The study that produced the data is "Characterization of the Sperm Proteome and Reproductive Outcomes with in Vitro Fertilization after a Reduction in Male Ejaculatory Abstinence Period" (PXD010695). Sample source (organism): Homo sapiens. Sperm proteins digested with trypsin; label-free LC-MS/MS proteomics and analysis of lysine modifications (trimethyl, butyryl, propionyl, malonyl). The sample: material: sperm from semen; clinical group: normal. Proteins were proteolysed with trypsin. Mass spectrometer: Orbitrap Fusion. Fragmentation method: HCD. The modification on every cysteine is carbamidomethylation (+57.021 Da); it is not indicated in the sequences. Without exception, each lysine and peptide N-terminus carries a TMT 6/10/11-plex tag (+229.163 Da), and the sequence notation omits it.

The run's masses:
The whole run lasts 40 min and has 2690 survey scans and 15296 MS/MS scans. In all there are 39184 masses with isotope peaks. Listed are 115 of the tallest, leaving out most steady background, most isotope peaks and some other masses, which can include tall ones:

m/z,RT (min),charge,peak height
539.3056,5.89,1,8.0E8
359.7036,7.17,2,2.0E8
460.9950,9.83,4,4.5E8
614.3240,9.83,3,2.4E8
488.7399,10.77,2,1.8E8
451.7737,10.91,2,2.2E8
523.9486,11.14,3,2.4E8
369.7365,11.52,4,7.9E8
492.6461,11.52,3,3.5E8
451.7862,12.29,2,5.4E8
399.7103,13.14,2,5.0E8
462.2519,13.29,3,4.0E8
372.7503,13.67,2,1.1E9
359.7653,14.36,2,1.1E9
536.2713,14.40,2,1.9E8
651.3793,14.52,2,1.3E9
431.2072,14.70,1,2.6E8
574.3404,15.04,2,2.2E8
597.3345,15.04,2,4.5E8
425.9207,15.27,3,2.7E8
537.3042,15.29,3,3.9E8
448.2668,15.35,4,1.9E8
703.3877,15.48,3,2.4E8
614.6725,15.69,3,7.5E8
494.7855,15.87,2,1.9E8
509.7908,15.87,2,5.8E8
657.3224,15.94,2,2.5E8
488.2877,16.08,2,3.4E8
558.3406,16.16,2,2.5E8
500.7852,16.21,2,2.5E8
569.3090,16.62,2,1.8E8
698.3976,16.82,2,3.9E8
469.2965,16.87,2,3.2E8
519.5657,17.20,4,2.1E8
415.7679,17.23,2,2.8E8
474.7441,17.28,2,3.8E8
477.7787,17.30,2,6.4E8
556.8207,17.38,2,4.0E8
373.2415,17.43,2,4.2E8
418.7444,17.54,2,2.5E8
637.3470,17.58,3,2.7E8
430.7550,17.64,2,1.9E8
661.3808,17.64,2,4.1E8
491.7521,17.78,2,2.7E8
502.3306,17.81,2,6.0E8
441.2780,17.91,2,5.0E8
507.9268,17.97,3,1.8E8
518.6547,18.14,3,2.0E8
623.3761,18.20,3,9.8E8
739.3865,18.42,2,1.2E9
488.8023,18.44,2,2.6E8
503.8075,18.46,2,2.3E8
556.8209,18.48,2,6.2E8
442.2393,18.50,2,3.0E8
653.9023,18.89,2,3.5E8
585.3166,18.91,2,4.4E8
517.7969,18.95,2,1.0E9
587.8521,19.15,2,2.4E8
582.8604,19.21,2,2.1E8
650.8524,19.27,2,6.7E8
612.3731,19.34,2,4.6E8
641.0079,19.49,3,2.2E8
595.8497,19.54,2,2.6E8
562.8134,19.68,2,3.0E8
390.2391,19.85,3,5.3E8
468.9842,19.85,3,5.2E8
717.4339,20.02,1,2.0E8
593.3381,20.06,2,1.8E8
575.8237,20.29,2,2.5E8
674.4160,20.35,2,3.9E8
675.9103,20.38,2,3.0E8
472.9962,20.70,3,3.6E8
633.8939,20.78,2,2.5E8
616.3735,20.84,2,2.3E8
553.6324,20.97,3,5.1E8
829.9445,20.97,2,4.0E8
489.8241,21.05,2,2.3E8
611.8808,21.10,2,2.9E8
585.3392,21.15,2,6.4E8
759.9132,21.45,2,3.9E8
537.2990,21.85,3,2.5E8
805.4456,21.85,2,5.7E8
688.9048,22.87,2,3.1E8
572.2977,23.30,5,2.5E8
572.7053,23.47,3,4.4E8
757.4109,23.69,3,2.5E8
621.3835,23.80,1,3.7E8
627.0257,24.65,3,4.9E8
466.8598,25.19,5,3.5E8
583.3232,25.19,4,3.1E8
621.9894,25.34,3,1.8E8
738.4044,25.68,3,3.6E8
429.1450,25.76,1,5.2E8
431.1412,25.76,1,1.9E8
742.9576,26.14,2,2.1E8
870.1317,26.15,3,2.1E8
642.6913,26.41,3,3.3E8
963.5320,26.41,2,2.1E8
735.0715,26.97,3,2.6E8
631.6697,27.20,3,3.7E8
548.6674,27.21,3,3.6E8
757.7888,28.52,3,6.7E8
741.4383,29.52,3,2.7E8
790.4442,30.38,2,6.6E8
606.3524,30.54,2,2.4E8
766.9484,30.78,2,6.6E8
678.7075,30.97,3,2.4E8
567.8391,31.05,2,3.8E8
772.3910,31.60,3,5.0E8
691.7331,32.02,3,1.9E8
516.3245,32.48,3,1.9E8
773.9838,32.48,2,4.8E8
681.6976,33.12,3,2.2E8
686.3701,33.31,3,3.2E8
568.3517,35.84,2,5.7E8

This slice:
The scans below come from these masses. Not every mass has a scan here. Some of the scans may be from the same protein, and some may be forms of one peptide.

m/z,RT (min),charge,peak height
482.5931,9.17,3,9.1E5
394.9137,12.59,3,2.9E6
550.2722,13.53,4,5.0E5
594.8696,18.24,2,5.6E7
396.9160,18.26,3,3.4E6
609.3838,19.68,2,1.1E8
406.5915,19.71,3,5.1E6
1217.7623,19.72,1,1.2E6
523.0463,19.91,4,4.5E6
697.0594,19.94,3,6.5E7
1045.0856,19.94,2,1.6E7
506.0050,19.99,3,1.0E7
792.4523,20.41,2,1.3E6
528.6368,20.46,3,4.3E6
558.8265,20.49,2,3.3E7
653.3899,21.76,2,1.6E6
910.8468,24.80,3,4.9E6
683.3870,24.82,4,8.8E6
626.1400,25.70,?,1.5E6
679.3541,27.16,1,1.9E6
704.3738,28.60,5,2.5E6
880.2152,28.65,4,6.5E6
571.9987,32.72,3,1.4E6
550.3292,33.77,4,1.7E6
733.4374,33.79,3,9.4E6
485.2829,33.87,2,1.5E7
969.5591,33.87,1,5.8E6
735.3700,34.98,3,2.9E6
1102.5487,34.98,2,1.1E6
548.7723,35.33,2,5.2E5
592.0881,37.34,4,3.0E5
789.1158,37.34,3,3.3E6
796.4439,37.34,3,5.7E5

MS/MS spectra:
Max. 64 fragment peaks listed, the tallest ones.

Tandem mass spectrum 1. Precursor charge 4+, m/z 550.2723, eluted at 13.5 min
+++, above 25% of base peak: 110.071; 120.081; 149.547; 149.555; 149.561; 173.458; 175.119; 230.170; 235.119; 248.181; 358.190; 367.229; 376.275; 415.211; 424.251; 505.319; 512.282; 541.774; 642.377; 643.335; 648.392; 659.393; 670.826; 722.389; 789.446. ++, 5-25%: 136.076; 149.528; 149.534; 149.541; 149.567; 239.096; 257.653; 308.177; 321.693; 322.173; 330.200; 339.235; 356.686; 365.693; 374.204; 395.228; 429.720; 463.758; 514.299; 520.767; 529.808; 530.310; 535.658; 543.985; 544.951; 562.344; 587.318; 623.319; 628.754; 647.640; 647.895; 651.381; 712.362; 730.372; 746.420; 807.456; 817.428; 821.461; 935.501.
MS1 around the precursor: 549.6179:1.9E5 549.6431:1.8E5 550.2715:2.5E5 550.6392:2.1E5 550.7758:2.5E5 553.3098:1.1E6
Fragment matches:
376.275: y1
505.319: y2
642.377: y3
321.693: y3++
789.446: y4
395.228: y4++
463.758: y5++
512.282: y6++
670.826: y9++
367.229: b1
514.299: b2
257.653: b2++
643.335: b3
322.173: b3++
730.372: b4
365.693: b4++
429.720: b5++
712.362: b4-H2O
356.686: b4-H2O++
339.235: a1
235.119: PH internal
110.071: imm(H)
120.081: imm(F)
230.170: intact tag
Proposed sequence: HFESQSDDPHFHEK - 99%
From: Caspase-7 (CASP7, P55210)

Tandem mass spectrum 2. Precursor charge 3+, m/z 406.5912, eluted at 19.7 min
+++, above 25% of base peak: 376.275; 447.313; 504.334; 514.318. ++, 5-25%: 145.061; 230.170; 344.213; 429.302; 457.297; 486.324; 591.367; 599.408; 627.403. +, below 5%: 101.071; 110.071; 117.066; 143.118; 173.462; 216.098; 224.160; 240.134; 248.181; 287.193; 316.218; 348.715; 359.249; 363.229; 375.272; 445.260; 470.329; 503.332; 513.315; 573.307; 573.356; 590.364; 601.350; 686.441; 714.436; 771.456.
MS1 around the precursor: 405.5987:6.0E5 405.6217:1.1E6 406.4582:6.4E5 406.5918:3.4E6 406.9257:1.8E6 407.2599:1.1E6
Fragment matches:
376.275: y1
447.313: y2
224.160: y2++
504.334: y3
591.367: y4
287.193: b1
344.213: b2
457.297: b3
514.318: b4
627.403: b5
714.436: b6
771.456: b7
359.249: y1-NH3
486.324: y3-H2O
573.356: y4-H2O
686.441: y5-H2O
316.218: a2
429.302: a3
599.408: a5
117.066: SG-CO internal
145.061: SG internal
216.098: SGA internal
230.170: intact tag
Proposed sequence: GGLGLSGAK - 99%
From: Cytochrome b-c1 complex subunit 2, mitochondrial (UQCRC2, P22695)

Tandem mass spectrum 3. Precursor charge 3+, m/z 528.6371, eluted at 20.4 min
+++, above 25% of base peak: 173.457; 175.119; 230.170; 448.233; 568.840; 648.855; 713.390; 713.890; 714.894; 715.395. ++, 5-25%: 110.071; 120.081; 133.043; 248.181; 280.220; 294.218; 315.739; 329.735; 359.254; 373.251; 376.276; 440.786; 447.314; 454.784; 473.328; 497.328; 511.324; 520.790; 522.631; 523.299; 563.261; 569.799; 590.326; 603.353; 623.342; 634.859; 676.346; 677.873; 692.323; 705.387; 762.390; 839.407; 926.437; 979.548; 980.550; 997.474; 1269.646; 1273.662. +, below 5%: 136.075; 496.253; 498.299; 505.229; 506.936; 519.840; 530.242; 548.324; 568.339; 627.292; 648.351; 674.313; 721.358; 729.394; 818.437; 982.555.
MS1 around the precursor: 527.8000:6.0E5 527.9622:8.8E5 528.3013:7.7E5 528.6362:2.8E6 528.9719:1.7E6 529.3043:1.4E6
Fragment matches:
175.119: y1
448.233: y3
563.261: y4
676.346: y5
839.407: y6
926.437: y7
997.474: y8
294.218: b1++
329.735: b2++
373.251: b3++
454.784: b4++
511.324: b5++
568.840: b6++
648.855: b7++
522.631: precursor-H2O+++
133.043: imm(C(cam))
136.075: imm(Y)
230.170: intact tag
Proposed sequence: KASYLDCIR - 99%
From: Serotransferrin (TF, P02787)

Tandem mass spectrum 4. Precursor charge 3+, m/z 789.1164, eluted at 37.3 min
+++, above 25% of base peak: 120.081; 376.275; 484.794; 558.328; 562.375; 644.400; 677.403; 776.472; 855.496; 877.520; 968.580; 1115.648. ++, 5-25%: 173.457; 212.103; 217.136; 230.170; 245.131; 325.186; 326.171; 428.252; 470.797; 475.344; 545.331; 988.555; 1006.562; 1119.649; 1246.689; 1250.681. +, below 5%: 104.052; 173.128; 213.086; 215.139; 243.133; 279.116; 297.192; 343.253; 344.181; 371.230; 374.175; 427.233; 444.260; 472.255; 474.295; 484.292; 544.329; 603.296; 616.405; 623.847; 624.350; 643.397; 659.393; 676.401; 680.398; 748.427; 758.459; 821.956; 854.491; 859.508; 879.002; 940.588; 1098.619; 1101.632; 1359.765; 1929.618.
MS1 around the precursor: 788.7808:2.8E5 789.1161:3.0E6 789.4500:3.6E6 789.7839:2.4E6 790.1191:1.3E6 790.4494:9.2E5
Fragment matches:
376.275: y1
475.344: y2
562.375: y3
677.403: y4
776.472: y5
877.520: y6
1006.562: y7
1119.649: y8
1250.681: y9
343.253: b1
474.295: b2
545.331: b3
644.400: b4
855.496: b6
968.580: b7
1115.648: b8
1246.689: b9
1359.765: b10
659.393: y4-H2O
758.459: y5-H2O
859.508: y6-H2O
988.555: y7-H2O
1101.632: y8-H2O
1098.619: b8-NH3
616.405: a4
940.588: a7
212.103: PN internal
215.139: LE-CO internal
217.136: ML-CO internal
243.133: LE internal
245.131: ML internal
279.116: FM internal
325.186: PNL internal
326.171: LET-H2O internal
344.181: LET internal
374.175: MLE internal
472.255: PNLF internal
603.296: PNLFM internal
104.052: imm(M)
120.081: imm(F)
230.170: intact tag
Proposed sequence: LMAVPNLFMLETVDSVK - 99%
From: Pyridoxal phosphate homeostasis protein (PLPBP, O94903)

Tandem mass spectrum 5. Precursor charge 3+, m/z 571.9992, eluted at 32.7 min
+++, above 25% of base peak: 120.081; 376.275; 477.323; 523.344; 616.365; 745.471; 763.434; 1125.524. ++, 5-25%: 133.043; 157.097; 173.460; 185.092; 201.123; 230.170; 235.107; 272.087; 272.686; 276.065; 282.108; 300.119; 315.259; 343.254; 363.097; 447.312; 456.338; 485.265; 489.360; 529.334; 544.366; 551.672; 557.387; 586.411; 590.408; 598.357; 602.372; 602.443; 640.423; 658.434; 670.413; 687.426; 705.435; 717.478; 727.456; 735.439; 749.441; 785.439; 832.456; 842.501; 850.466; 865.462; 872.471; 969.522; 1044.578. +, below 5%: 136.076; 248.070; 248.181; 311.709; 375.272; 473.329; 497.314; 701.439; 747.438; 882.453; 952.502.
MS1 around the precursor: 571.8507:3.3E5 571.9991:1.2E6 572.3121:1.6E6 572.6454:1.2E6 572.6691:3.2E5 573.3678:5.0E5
Fragment matches:
376.275: y1
523.344: y2
670.413: y3
785.439: y4
872.471: y5
969.522: y6
485.265: y6++
343.254: b1
456.338: b2
557.387: b3
658.434: b4
745.471: b5
1044.578: b8
952.502: y6-NH3
640.423: b4-H2O
727.456: b5-H2O
315.259: a1
157.097: SP-CO internal
185.092: SP internal
282.108: PSD-H2O internal
300.119: PSD internal
120.081: imm(F)
230.170: intact tag
Proposed sequence: ILTTSPSDFFK - 99%
From: Mitochondrial inner membrane protease subunit 1 (IMMP1L, Q96LU5)

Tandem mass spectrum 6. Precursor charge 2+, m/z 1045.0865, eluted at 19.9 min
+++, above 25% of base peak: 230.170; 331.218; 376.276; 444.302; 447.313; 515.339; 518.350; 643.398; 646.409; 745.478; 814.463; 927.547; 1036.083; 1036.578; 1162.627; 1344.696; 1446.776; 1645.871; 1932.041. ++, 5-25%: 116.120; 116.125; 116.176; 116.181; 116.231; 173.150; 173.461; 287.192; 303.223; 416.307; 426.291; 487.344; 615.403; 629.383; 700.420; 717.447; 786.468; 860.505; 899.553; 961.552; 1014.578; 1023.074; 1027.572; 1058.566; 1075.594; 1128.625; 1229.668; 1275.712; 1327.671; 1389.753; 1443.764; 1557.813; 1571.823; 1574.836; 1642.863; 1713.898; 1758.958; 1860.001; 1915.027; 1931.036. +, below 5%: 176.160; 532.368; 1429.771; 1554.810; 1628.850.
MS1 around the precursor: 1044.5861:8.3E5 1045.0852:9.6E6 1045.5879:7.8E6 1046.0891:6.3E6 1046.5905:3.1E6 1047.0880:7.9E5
Fragment matches:
376.276: y1
447.313: y2
518.350: y3
646.409: y4
745.478: y5
860.505: y6
961.552: y7
1075.594: y8
1162.627: y9
1275.712: y10
1389.753: y11
1446.776: y12
1574.836: y13
1645.871: y14
1758.958: y15
331.218: b1
444.302: b2
515.339: b3
643.398: b4
700.420: b5
814.463: b6
927.547: b7
1014.578: b8
1128.625: b9
1229.668: b10
1344.696: b11
1443.764: b12
1571.823: b13
1642.863: b14
1713.898: b15
629.383: y4-NH3
1058.566: y8-NH3
1557.813: y13-NH3
1628.850: y14-NH3
426.291: b2-H2O
1327.671: b11-NH3
1554.810: b13-NH3
303.223: a1
416.307: a2
487.344: a3
615.403: a4
786.468: a6
899.553: a7
1036.083: precursor-H2O++
1036.578: precursor-NH3++
230.170: intact tag
Proposed sequence: TIAQGNLSNTDVQAAK - 99%
From: Cytochrome b-c1 complex subunit 2, mitochondrial (UQCRC2, P22695)

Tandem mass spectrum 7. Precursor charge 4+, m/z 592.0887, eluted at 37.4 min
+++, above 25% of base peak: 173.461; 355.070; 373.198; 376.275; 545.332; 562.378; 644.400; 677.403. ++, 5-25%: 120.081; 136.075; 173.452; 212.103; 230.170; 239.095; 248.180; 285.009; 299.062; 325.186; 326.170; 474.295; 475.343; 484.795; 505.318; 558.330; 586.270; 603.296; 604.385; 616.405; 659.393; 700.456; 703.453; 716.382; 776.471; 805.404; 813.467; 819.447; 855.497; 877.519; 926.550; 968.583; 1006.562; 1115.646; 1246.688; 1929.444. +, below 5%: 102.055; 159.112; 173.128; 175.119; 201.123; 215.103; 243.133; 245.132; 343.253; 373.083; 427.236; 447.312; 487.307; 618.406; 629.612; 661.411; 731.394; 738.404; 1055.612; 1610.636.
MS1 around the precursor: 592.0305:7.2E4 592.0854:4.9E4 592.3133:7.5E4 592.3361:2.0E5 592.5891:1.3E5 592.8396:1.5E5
Same neutral mass as scan 4, in a different charge state and at about the same time. Recurring here: scan 4's b9, y1, y2, y3, y4, y5, y6 and y7.
Fragment matches:
376.275: y1
475.343: y2
562.378: y3
677.403: y4
776.471: y5
877.519: y6
1006.562: y7
343.253: b1
474.295: b2
545.332: b3
644.400: b4
855.497: b6
968.583: b7
1115.646: b8
1246.688: b9
659.393: y4-H2O
616.405: a4
173.128: TV-CO internal
201.123: TV internal
212.103: PN internal
215.103: VD internal
243.133: LE internal
245.132: ML internal
325.186: PNL internal
603.296: PNLFM internal
716.382: PNLFML internal
102.055: imm(E)
120.081: imm(F)
230.170: intact tag
Proposed sequence: LMAVPNLFMLETVDSVK - 99%
From: Pyridoxal phosphate homeostasis protein (PLPBP, O94903)

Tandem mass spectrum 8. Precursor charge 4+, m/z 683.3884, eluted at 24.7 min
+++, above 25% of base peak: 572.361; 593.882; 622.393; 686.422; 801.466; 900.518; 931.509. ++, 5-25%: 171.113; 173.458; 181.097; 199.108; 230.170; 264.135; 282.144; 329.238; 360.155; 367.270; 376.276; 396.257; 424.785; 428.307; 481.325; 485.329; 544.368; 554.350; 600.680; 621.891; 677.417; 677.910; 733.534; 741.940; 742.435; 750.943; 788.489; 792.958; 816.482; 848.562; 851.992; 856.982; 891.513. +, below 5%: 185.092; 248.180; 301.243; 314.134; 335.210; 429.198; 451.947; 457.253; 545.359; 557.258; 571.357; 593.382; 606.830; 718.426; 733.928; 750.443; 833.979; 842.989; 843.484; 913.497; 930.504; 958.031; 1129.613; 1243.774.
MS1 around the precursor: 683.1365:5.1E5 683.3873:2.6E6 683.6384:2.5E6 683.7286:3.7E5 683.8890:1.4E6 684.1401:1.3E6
Fragment matches:
376.276: y1
733.534: y2
367.270: y2++
848.562: y3
424.785: y3++
481.325: y4++
545.359: y5++
593.882: y6++
396.257: y6+++
1243.774: y7
622.393: y7++
686.422: y8++
750.943: y9++
801.466: y10++
851.992: y11++
900.518: y12++
600.680: y12+++
958.031: y13++
329.238: b1
428.307: b2
485.329: b3
572.361: b4
816.482: b6
931.509: b7
1129.613: b9
677.417: y8-H2O++
677.910: y8-NH3++
741.940: y9-H2O++
742.435: y9-NH3++
792.958: y10-NH3++
842.989: y11-H2O++
843.484: y11-NH3++
891.513: y12-H2O++
554.350: b4-H2O
913.497: b7-H2O
301.243: a1
544.368: a4
788.489: a6
171.113: PT-CO internal
181.097: PT-H2O internal
185.092: SP internal
199.108: PT internal
314.134: DPT internal
360.155: PFD internal
429.198: PTTE internal
557.258: PTTEQ internal
230.170: intact tag
Proposed sequence: VVGSPFDPTTEQGPQIDKK - 99%
From: Retinal dehydrogenase 2 (ALDH1A2, O94788)

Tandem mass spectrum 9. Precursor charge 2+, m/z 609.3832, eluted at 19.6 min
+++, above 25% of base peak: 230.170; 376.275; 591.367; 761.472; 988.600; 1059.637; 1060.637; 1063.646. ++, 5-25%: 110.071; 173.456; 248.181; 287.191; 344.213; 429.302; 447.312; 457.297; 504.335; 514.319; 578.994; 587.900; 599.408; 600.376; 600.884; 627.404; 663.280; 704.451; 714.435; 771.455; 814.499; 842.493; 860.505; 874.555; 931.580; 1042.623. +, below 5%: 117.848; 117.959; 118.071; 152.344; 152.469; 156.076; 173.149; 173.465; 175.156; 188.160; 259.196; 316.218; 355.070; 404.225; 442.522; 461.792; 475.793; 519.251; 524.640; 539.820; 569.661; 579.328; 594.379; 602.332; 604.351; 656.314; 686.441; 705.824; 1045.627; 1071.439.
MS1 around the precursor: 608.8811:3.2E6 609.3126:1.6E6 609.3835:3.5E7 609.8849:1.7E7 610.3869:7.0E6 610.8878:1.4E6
The same neutral mass as scan 2, in a different charge state and at about the same time. Shared peaks include scan 2's b4, b5, b6, b7, y1, y2, y3 and y4.
Fragment matches:
376.275: y1
447.312: y2
504.335: y3
591.367: y4
704.451: y5
761.472: y6
874.555: y7
931.580: y8
287.191: b1
344.213: b2
457.297: b3
514.319: b4
627.404: b5
714.435: b6
771.455: b7
842.493: b8
686.441: y5-H2O
259.196: a1
316.218: a2
429.302: a3
599.408: a5
814.499: a8
600.376: precursor-H2O++
230.170: intact tag
Proposed sequence: GGLGLSGAK - 99%
From: Cytochrome b-c1 complex subunit 2, mitochondrial (UQCRC2, P22695)

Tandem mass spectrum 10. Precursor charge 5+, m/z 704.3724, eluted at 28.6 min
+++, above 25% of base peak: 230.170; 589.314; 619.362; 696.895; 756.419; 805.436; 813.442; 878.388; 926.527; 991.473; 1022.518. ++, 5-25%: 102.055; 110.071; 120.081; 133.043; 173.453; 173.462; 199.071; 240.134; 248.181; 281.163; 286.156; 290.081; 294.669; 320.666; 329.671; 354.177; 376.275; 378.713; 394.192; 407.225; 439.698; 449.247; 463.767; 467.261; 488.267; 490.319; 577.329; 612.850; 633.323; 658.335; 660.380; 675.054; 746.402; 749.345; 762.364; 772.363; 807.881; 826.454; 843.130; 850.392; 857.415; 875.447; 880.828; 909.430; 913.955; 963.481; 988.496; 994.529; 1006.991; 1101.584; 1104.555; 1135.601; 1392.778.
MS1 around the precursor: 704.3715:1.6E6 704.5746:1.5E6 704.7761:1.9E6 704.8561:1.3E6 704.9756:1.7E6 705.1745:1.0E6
Fragment matches:
376.275: y1
490.319: y2
619.362: y3
756.419: y4
378.713: y4++
813.442: y5
407.225: y5++
926.527: y6
463.767: y6++
577.329: y8++
612.850: y9++
1392.778: y11
696.895: y11++
675.054: y14+++
805.436: y17+++
843.130: y18+++
880.828: y19+++
488.267: b3
589.314: b4
749.345: b5
878.388: b6
991.473: b7
1104.555: b8
1006.991: b13++
850.392: a6
963.481: a7
240.134: PAA internal
290.081: CE internal
354.177: PAAN internal
467.261: PAANI internal
633.323: DCK internal
746.402: DCKI internal
762.364: EDCK internal
102.055: imm(E)
110.071: imm(H)
120.081: imm(F)
133.043: imm(C(cam))
230.170: intact tag
Proposed sequence: GSNTCELIFEDCKIPAANILGHENK - 99%
From: Isovaleryl-CoA dehydrogenase, mitochondrial (IVD, P26440)

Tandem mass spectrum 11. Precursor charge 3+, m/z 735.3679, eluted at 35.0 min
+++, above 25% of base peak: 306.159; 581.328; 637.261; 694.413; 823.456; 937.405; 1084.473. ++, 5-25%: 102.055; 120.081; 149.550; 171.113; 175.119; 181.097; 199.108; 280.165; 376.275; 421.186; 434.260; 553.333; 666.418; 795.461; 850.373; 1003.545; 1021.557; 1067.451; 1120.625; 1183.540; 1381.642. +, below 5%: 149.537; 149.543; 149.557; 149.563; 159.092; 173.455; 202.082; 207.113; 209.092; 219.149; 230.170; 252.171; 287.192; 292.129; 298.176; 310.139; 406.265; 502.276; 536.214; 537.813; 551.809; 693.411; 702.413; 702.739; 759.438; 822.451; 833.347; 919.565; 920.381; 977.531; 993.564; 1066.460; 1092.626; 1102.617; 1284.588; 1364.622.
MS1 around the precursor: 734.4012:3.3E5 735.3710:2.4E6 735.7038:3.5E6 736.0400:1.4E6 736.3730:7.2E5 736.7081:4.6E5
Fragment matches:
175.119: y1
306.159: y2
421.186: y3
536.214: y4
637.261: y5
850.373: y7
937.405: y8
1084.473: y9
1183.540: y10
1284.588: y11
1381.642: y12
287.192: b1
434.260: b2
581.328: b3
694.413: b4
823.456: b5
1021.557: b7
1120.625: b8
833.347: y7-NH3
920.381: y8-NH3
1066.460: y9-H2O
1067.451: y9-NH3
1364.622: y12-NH3
1003.545: b7-H2O
1102.617: b8-H2O
406.265: a2
553.333: a3
666.418: a4
795.461: a5
993.564: a7
1092.626: a8
171.113: PT-CO internal
181.097: PT-H2O internal
199.108: PT internal
202.082: SN internal
280.165: PTV-H2O internal
298.176: PTV internal
102.055: imm(E)
120.081: imm(F)
230.170: intact tag
Proposed sequence: GFFIEPTVFSNVTDDMR - 99%
From: Retinal dehydrogenase 2 (ALDH1A2, O94788)

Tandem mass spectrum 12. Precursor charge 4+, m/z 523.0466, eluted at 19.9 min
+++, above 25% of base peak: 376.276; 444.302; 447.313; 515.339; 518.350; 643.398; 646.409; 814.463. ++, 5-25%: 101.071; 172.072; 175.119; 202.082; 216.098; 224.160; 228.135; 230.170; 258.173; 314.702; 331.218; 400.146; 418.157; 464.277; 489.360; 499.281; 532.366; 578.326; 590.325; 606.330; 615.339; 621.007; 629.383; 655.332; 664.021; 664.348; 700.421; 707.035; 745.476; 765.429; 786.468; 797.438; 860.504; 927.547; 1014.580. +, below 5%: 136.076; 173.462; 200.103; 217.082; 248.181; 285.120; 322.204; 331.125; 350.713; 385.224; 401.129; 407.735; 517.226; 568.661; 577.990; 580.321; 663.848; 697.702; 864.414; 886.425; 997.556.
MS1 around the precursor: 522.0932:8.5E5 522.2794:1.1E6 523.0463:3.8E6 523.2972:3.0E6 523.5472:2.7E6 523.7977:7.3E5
Same neutral mass as scan 6, in a different charge state and at about the same time. The peaks in common include scan 6's b7, b8, y1, y2, y3, y4, y5 and y6.
Fragment matches:
376.276: y1
447.313: y2
224.160: y2++
518.350: y3
646.409: y4
745.476: y5
860.504: y6
331.218: b1
444.302: b2
515.339: b3
643.398: b4
700.421: b5
814.463: b6
927.547: b7
1014.580: b8
629.383: y4-NH3
797.438: b6-NH3
997.556: b8-NH3
786.468: a6
172.072: GN internal
200.103: AQ internal
202.082: SN internal
216.098: NT internal
217.082: TD internal
228.135: NL internal
331.125: NTD internal
418.157: SNTD internal
101.071: imm(Q)
230.170: intact tag
Proposed sequence: TIAQGNLSNTDVQAAK - 99%
From: Cytochrome b-c1 complex subunit 2, mitochondrial (UQCRC2, P22695)

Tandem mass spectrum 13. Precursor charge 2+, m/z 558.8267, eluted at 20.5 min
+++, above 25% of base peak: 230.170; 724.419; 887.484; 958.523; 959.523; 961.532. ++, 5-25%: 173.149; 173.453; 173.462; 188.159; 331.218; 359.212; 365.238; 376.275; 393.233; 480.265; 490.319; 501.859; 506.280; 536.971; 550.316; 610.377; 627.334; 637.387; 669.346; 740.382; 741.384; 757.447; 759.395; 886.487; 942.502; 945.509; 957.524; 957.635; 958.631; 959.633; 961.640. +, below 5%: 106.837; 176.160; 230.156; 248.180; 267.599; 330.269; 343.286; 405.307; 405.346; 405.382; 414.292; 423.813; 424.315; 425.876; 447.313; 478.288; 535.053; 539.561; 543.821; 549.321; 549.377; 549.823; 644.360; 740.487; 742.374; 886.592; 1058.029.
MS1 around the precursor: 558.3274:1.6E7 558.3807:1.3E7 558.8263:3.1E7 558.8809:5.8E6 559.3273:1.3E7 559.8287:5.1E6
Fragment matches: none made
Proposed sequence: no peptide assigned

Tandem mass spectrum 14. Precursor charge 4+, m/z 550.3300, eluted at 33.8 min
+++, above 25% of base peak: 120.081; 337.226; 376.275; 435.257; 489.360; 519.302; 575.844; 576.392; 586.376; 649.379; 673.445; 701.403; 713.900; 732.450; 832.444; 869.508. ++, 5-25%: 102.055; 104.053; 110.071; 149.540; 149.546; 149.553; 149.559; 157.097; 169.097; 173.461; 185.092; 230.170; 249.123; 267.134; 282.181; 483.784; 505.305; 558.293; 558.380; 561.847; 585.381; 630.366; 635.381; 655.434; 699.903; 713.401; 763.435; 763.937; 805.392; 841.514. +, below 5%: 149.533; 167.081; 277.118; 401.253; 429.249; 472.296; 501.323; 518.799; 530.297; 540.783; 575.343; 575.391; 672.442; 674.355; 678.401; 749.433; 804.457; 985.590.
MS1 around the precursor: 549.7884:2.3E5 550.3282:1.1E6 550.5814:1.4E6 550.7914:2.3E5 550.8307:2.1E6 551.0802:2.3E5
Fragment matches:
376.275: y1
489.360: y2
576.392: y3
673.445: y4
337.226: y4++
472.296: b2
585.381: b3
732.450: b4
869.508: b5
435.257: b5++
483.784: b6++
519.302: b7++
575.844: b8++
649.379: b9++
713.900: b10++
763.435: b11++
558.380: y3-H2O
655.434: y4-H2O
841.514: a5
157.097: PS-CO internal
167.081: PS-H2O internal
169.097: PA internal
185.092: PS internal
249.123: FE-CO internal
277.118: FE internal
282.181: PAL internal
429.249: PALF internal
558.293: PALFE internal
102.055: imm(E)
110.071: imm(H)
120.081: imm(F)
230.170: intact tag
763.937: b11++ isotope
Proposed sequence: ELLFHPALFEVPSLK - 99%
From: Nuclear receptor-binding protein (NRBP1, Q9UHY1)

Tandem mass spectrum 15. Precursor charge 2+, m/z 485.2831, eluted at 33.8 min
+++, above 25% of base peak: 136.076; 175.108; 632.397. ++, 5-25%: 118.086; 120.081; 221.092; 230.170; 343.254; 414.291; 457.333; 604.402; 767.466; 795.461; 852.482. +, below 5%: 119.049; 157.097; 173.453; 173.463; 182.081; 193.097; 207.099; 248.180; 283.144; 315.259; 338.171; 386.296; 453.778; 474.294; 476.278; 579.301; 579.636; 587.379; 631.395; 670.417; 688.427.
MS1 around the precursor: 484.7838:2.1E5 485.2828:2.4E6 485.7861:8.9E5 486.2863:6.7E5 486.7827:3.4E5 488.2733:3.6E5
Fragment matches:
118.086: y1
175.108: y2
338.171: y3
343.254: b1
414.291: b2
632.397: b4
795.461: b5
852.482: b6
157.097: y2-H2O
315.259: a1
386.296: a2
457.333: a3
604.402: a4
767.466: a5
476.278: precursor-H2O++
193.097: YG-CO internal
221.092: YG internal
120.081: imm(F)
136.076: imm(Y)
230.170: intact tag
Proposed sequence: LAAFYGV - 98%
From: Transportin-1 (TNPO1, Q92973) (or a close relative)

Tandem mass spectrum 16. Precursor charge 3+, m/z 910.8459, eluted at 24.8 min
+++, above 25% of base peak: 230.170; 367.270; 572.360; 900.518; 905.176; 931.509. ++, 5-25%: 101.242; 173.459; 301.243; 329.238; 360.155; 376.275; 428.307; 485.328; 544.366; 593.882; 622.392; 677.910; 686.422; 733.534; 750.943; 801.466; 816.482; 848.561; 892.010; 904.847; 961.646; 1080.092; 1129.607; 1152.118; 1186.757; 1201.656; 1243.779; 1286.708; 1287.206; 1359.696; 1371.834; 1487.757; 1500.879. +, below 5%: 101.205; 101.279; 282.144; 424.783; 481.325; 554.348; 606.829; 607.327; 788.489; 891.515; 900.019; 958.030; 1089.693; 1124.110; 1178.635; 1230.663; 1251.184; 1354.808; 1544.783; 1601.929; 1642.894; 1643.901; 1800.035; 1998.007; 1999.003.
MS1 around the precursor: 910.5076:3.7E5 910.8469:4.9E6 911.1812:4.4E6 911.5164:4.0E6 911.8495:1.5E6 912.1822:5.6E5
The same neutral mass as scan 8, in a different charge state and at about the same time. Shared peaks include scan 8's y6++, y7, y7++, y8++, y9++, y10++, y12++ and y13++.
Fragment matches:
376.275: y1
733.534: y2
367.270: y2++
848.561: y3
424.783: y3++
961.646: y4
481.325: y4++
1186.757: y6
593.882: y6++
1243.779: y7
622.392: y7++
1371.834: y8
686.422: y8++
1500.879: y9
750.943: y9++
1601.929: y10
801.466: y10++
1800.035: y12
900.518: y12++
958.030: y13++
1080.092: y15++
1152.118: y17++
1201.656: y18++
329.238: b1
428.307: b2
485.328: b3
572.360: b4
816.482: b6
931.509: b7
1129.607: b9
1230.663: b10
1359.696: b11
1487.757: b12
1544.783: b13
1998.007: b17
1354.808: y8-NH3
677.910: y8-NH3++
891.515: y12-H2O++
892.010: y12-NH3++
554.348: b4-H2O
301.243: a1
544.366: a4
788.489: a6
904.847: precursor-H2O+++
905.176: precursor-NH3+++
360.155: PFD internal
230.170: intact tag
1999.003: b17 isotope
Proposed sequence: VVGSPFDPTTEQGPQIDKK - 99%
From: Retinal dehydrogenase 2 (ALDH1A2, O94788)

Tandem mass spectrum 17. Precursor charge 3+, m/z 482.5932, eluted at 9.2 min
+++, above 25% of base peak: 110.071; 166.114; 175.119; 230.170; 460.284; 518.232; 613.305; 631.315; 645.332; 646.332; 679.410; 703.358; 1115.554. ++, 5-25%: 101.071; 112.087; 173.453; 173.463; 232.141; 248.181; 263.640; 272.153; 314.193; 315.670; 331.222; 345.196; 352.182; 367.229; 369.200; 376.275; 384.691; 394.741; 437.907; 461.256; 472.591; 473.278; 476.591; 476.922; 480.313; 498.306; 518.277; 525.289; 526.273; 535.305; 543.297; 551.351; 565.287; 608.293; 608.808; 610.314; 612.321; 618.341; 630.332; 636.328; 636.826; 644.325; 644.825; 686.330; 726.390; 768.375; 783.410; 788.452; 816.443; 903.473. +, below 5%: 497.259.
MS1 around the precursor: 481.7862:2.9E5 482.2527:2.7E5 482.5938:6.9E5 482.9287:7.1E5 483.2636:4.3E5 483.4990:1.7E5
Fragment matches:
175.119: y1
331.222: y2
166.114: y2++
543.297: y4
272.153: y4++
630.332: y5
315.670: y5++
565.287: y11++
461.256: b3
518.277: b4
646.332: b5
703.358: b6
816.443: b7
903.473: b8
1115.554: b10
636.328: b11++
314.193: y2-NH3
525.289: y4-H2O
526.273: y4-NH3
263.640: y4-NH3++
612.321: y5-H2O
613.305: y5-NH3
726.390: y6-NH3
783.410: y7-NH3
686.330: b6-NH3
618.341: a5
476.591: precursor-H2O+++
476.922: precursor-NH3+++
101.071: imm(Q)
112.087: imm(R-NH3)
230.170: intact tag
636.826: b11++ isotope
Proposed sequence: SGSGQGLSPDRR - 99%
From: Radial spoke head protein 9 homolog (RSPH9, Q9H1X1)

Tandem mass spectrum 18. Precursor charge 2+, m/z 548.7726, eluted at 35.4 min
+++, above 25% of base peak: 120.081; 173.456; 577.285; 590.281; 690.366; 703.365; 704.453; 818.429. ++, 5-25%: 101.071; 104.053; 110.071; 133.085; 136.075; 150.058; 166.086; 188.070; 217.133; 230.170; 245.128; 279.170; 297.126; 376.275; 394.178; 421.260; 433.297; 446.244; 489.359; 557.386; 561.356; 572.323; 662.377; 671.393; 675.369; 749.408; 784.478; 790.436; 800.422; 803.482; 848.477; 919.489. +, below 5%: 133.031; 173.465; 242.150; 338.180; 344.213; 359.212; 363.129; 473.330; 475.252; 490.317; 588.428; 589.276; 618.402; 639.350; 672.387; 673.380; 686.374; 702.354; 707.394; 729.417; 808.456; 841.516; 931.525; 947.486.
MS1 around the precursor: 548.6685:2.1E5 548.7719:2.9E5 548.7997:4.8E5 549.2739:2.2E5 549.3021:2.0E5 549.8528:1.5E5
Fragment matches:
150.058: y1
297.126: y2
394.178: y3
344.213: b1
475.252: b2
590.281: b3
703.365: b4
800.422: b5
947.486: b6
675.369: a4
919.489: a6
104.053: imm(M)
120.081: imm(F)
230.170: intact tag
Proposed sequence: NMDLPFM - 98%
From: Radial spoke head protein 9 homolog (RSPH9, Q9H1X1)

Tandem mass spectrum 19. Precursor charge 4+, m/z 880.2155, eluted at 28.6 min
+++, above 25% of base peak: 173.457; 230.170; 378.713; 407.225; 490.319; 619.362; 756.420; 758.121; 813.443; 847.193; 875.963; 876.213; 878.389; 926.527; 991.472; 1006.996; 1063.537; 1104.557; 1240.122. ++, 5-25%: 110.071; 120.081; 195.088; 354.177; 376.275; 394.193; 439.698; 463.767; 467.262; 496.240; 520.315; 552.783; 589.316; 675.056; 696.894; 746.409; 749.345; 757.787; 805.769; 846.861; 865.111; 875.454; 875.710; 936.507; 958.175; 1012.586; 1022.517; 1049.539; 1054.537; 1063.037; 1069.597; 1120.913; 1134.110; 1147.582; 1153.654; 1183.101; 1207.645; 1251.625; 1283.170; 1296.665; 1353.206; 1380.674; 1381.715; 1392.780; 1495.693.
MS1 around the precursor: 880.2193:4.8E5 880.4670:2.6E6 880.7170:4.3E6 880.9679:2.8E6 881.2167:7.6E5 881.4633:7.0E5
The same neutral mass as scan 10, at another charge and at about the same time. Shared peaks include that scan's y4++, y5, y5++, y6, y6++, y11, y11++ and y14+++.
Fragment matches:
376.275: y1
490.319: y2
619.362: y3
756.420: y4
378.713: y4++
813.443: y5
407.225: y5++
926.527: y6
463.767: y6++
1153.654: y8
1392.780: y11
696.894: y11++
675.056: y14+++
1069.597: y15++
1134.110: y16++
1207.645: y17++
589.316: b4
749.345: b5
878.389: b6
991.472: b7
1104.557: b8
1251.625: b9
1380.674: b10
1495.693: b11
1006.996: b13++
1063.537: b14++
1147.582: b16++
1183.101: b17++
1240.122: b18++
1296.665: b19++
1353.206: b20++
1381.715: b21++
1054.537: b14-H2O++
875.710: precursor-H2O++++
875.963: precursor-NH3++++
195.088: GH internal
354.177: PAAN internal
467.262: PAANI internal
746.409: DCKI internal
110.071: imm(H)
120.081: imm(F)
230.170: intact tag
876.213: precursor-NH3++++ isotope
Proposed sequence: GSNTCELIFEDCKIPAANILGHENK - 99%
From: Isovaleryl-CoA dehydrogenase, mitochondrial (IVD, P26440)

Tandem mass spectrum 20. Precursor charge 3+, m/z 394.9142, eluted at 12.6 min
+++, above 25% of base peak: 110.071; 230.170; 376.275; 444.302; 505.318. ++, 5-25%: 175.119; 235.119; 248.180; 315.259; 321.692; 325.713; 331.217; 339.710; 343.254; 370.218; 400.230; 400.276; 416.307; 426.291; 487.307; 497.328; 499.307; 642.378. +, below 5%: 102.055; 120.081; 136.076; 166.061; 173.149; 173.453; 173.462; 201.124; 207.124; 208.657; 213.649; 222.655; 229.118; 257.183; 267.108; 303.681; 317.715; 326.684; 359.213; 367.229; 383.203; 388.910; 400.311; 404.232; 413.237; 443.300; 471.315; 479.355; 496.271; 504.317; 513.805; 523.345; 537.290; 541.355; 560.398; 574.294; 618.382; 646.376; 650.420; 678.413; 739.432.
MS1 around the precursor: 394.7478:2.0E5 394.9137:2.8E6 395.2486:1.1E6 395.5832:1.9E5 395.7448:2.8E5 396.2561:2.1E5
Fragment matches:
175.119: y1
444.302: y3
222.655: y3++
541.355: y4
642.378: b4
739.432: b5
426.291: y3-H2O
523.345: y4-H2O
388.910: precursor-H2O+++
230.170: intact tag
Proposed sequence: GVQQPRLR - 30%; or anything else - 70%
From: ADAMTS-like protein 1 (ADAMTSL1, Q8N6G6), if the peptide is right

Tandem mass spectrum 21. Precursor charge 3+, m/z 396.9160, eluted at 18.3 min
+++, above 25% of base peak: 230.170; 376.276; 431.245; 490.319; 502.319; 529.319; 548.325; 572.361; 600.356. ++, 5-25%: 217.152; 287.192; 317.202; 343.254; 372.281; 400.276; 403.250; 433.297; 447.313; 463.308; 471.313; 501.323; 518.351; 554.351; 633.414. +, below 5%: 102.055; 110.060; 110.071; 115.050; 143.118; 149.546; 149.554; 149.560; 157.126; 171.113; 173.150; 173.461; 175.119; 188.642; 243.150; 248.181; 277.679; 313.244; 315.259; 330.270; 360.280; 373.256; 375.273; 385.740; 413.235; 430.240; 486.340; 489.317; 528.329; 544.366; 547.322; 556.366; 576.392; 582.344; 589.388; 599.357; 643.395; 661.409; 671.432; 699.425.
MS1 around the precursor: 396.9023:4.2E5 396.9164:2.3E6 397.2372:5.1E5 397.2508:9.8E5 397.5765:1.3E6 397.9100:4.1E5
Fragment matches:
376.276: y1
188.642: y1++
433.297: y2
217.152: y2++
490.319: y3
589.388: y4
287.192: b1
400.276: b2
529.319: b3
600.356: b4
699.425: b5
572.361: y4-NH3
643.395: y5-NH3
582.344: b4-H2O
372.281: a2
501.323: a3
671.432: a5
115.050: GG internal
143.118: AV-CO internal
171.113: AV internal
102.055: imm(E)
230.170: intact tag
Proposed sequence: GIEAVGGK - 99%
From: Cytochrome b-c1 complex subunit 2, mitochondrial (UQCRC2, P22695)

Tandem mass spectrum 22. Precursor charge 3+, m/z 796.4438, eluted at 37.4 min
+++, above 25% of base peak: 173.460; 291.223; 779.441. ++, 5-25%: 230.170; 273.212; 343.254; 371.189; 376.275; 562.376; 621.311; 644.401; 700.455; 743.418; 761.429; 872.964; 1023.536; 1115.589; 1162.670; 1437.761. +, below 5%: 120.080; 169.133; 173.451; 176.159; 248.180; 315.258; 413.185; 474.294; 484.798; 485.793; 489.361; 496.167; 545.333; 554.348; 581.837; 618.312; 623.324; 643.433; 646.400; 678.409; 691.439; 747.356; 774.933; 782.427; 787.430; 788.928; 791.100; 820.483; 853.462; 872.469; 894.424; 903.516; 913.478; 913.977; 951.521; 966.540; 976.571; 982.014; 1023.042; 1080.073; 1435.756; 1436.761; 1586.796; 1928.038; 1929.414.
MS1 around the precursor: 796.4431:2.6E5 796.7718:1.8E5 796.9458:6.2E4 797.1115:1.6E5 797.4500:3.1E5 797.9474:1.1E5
Fragment matches:
376.275: y1
562.376: y3
872.469: y13++
1023.042: y16++
343.254: b1
474.294: b2
545.333: b3
644.401: b4
913.478: y14-NH3++
315.258: a1
120.080: imm(F)
230.170: intact tag
872.964: y13++ isotope
913.977: y14-NH3++ isotope
1023.536: y16++ isotope
Proposed sequence: LMAVPNLFMLETVDSVK, carrying a sodium ion in place of a proton (+21.982 Da) at an undetermined site - 40%; or anything else - 60%
From: Pyridoxal phosphate homeostasis protein (PLPBP, O94903), if the peptide is right

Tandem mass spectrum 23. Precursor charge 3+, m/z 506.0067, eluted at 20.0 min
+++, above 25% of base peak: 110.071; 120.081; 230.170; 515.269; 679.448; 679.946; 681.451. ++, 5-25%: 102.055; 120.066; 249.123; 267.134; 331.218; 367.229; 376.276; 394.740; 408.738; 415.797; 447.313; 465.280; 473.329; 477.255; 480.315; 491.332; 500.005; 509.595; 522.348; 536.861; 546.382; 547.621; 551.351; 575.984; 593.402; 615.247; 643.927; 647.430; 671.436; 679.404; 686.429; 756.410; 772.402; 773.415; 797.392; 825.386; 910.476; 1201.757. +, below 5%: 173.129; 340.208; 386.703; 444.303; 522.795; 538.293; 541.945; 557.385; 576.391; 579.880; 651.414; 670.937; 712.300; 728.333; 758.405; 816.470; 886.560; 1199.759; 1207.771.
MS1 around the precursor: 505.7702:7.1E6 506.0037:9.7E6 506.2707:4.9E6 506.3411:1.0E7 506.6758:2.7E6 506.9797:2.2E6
Fragment matches:
376.276: y1
473.329: y2
415.797: y3++
480.315: y4++
536.861: y5++
593.402: y6++
331.218: b1
444.303: b2
557.385: b3
686.429: b4
522.348: b5++
500.005: precursor-H2O+++
102.055: imm(E)
230.170: intact tag
Proposed sequence: TLLEKPK - 90%
From: Caspase-7 (CASP7, P55210)

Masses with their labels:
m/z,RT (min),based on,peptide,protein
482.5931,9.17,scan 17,SGSGQGLSPDRR,RSPH9
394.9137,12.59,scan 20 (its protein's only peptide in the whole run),GVQQPRLR (only a guess),"ADAMTSL1, if the peptide is right (rests on one peptide)"
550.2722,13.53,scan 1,HFESQSDDPHFHEK,CASP7
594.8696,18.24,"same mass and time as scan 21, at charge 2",GIEAVGGK,UQCRC2
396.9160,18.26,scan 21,GIEAVGGK,UQCRC2
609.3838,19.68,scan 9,GGLGLSGAK,UQCRC2
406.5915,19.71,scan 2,GGLGLSGAK,UQCRC2
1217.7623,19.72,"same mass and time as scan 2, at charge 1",GGLGLSGAK,UQCRC2
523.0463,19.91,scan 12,TIAQGNLSNTDVQAAK,UQCRC2
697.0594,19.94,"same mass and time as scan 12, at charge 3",TIAQGNLSNTDVQAAK,UQCRC2
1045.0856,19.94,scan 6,TIAQGNLSNTDVQAAK,UQCRC2
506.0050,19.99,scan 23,TLLEKPK,CASP7
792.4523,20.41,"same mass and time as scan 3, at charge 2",KASYLDCIR,TF
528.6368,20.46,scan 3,KASYLDCIR,TF
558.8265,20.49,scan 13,unknown,-
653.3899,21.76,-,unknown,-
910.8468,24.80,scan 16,VVGSPFDPTTEQGPQIDKK,ALDH1A2
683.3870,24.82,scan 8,VVGSPFDPTTEQGPQIDKK,ALDH1A2
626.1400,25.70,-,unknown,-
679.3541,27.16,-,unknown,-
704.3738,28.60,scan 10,GSNTCELIFEDCKIPAANILGHENK,IVD
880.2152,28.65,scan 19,GSNTCELIFEDCKIPAANILGHENK,IVD
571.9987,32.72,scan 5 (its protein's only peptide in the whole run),ILTTSPSDFFK,IMMP1L (rests on one peptide)
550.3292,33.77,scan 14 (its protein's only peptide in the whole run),ELLFHPALFEVPSLK,NRBP1 (rests on one peptide)
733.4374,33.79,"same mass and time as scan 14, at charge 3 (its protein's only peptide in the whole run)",ELLFHPALFEVPSLK,NRBP1 (rests on one peptide)
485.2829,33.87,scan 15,LAAFYGV,TNPO1 (or a close relative)
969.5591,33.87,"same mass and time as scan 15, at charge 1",LAAFYGV,TNPO1 (or a close relative)
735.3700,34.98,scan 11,GFFIEPTVFSNVTDDMR,ALDH1A2
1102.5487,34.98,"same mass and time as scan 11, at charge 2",GFFIEPTVFSNVTDDMR,ALDH1A2
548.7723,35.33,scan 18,NMDLPFM,RSPH9
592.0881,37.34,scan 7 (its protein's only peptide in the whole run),LMAVPNLFMLETVDSVK,PLPBP (rests on one peptide)
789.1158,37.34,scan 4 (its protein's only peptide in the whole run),LMAVPNLFMLETVDSVK,PLPBP (rests on one peptide)
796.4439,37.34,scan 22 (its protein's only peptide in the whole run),LMAVPNLFMLETVDSVK with a sodium ion in place of a proton (+21.982 Da); the site is not settled (only a guess),"PLPBP, if the peptide is right (rests on one peptide)"

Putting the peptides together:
- Scans 1 and 23: 2 peptides of Caspase-7 (CASP7, P55210). These scans cover residues 173-179 and 272-285 of its 303 residues.
- Scans 2, 6, 9, 12 and 21: 3 peptides of Cytochrome b-c1 complex subunit 2, mitochondrial (UQCRC2, P22695). These scans cover residues 102-109, 242-250 and 360-375 of its 453 residues.
- Scans 8, 11 and 16: 2 peptides of Retinal dehydrogenase 2 (ALDH1A2, O94788). These scans cover residues 348-366 and 396-412 of its 518 residues.
- Scans 17 and 18: 2 peptides of Radial spoke head protein 9 homolog (RSPH9, Q9H1X1). These scans cover residues 14-25 and 269-275 of its 276 residues.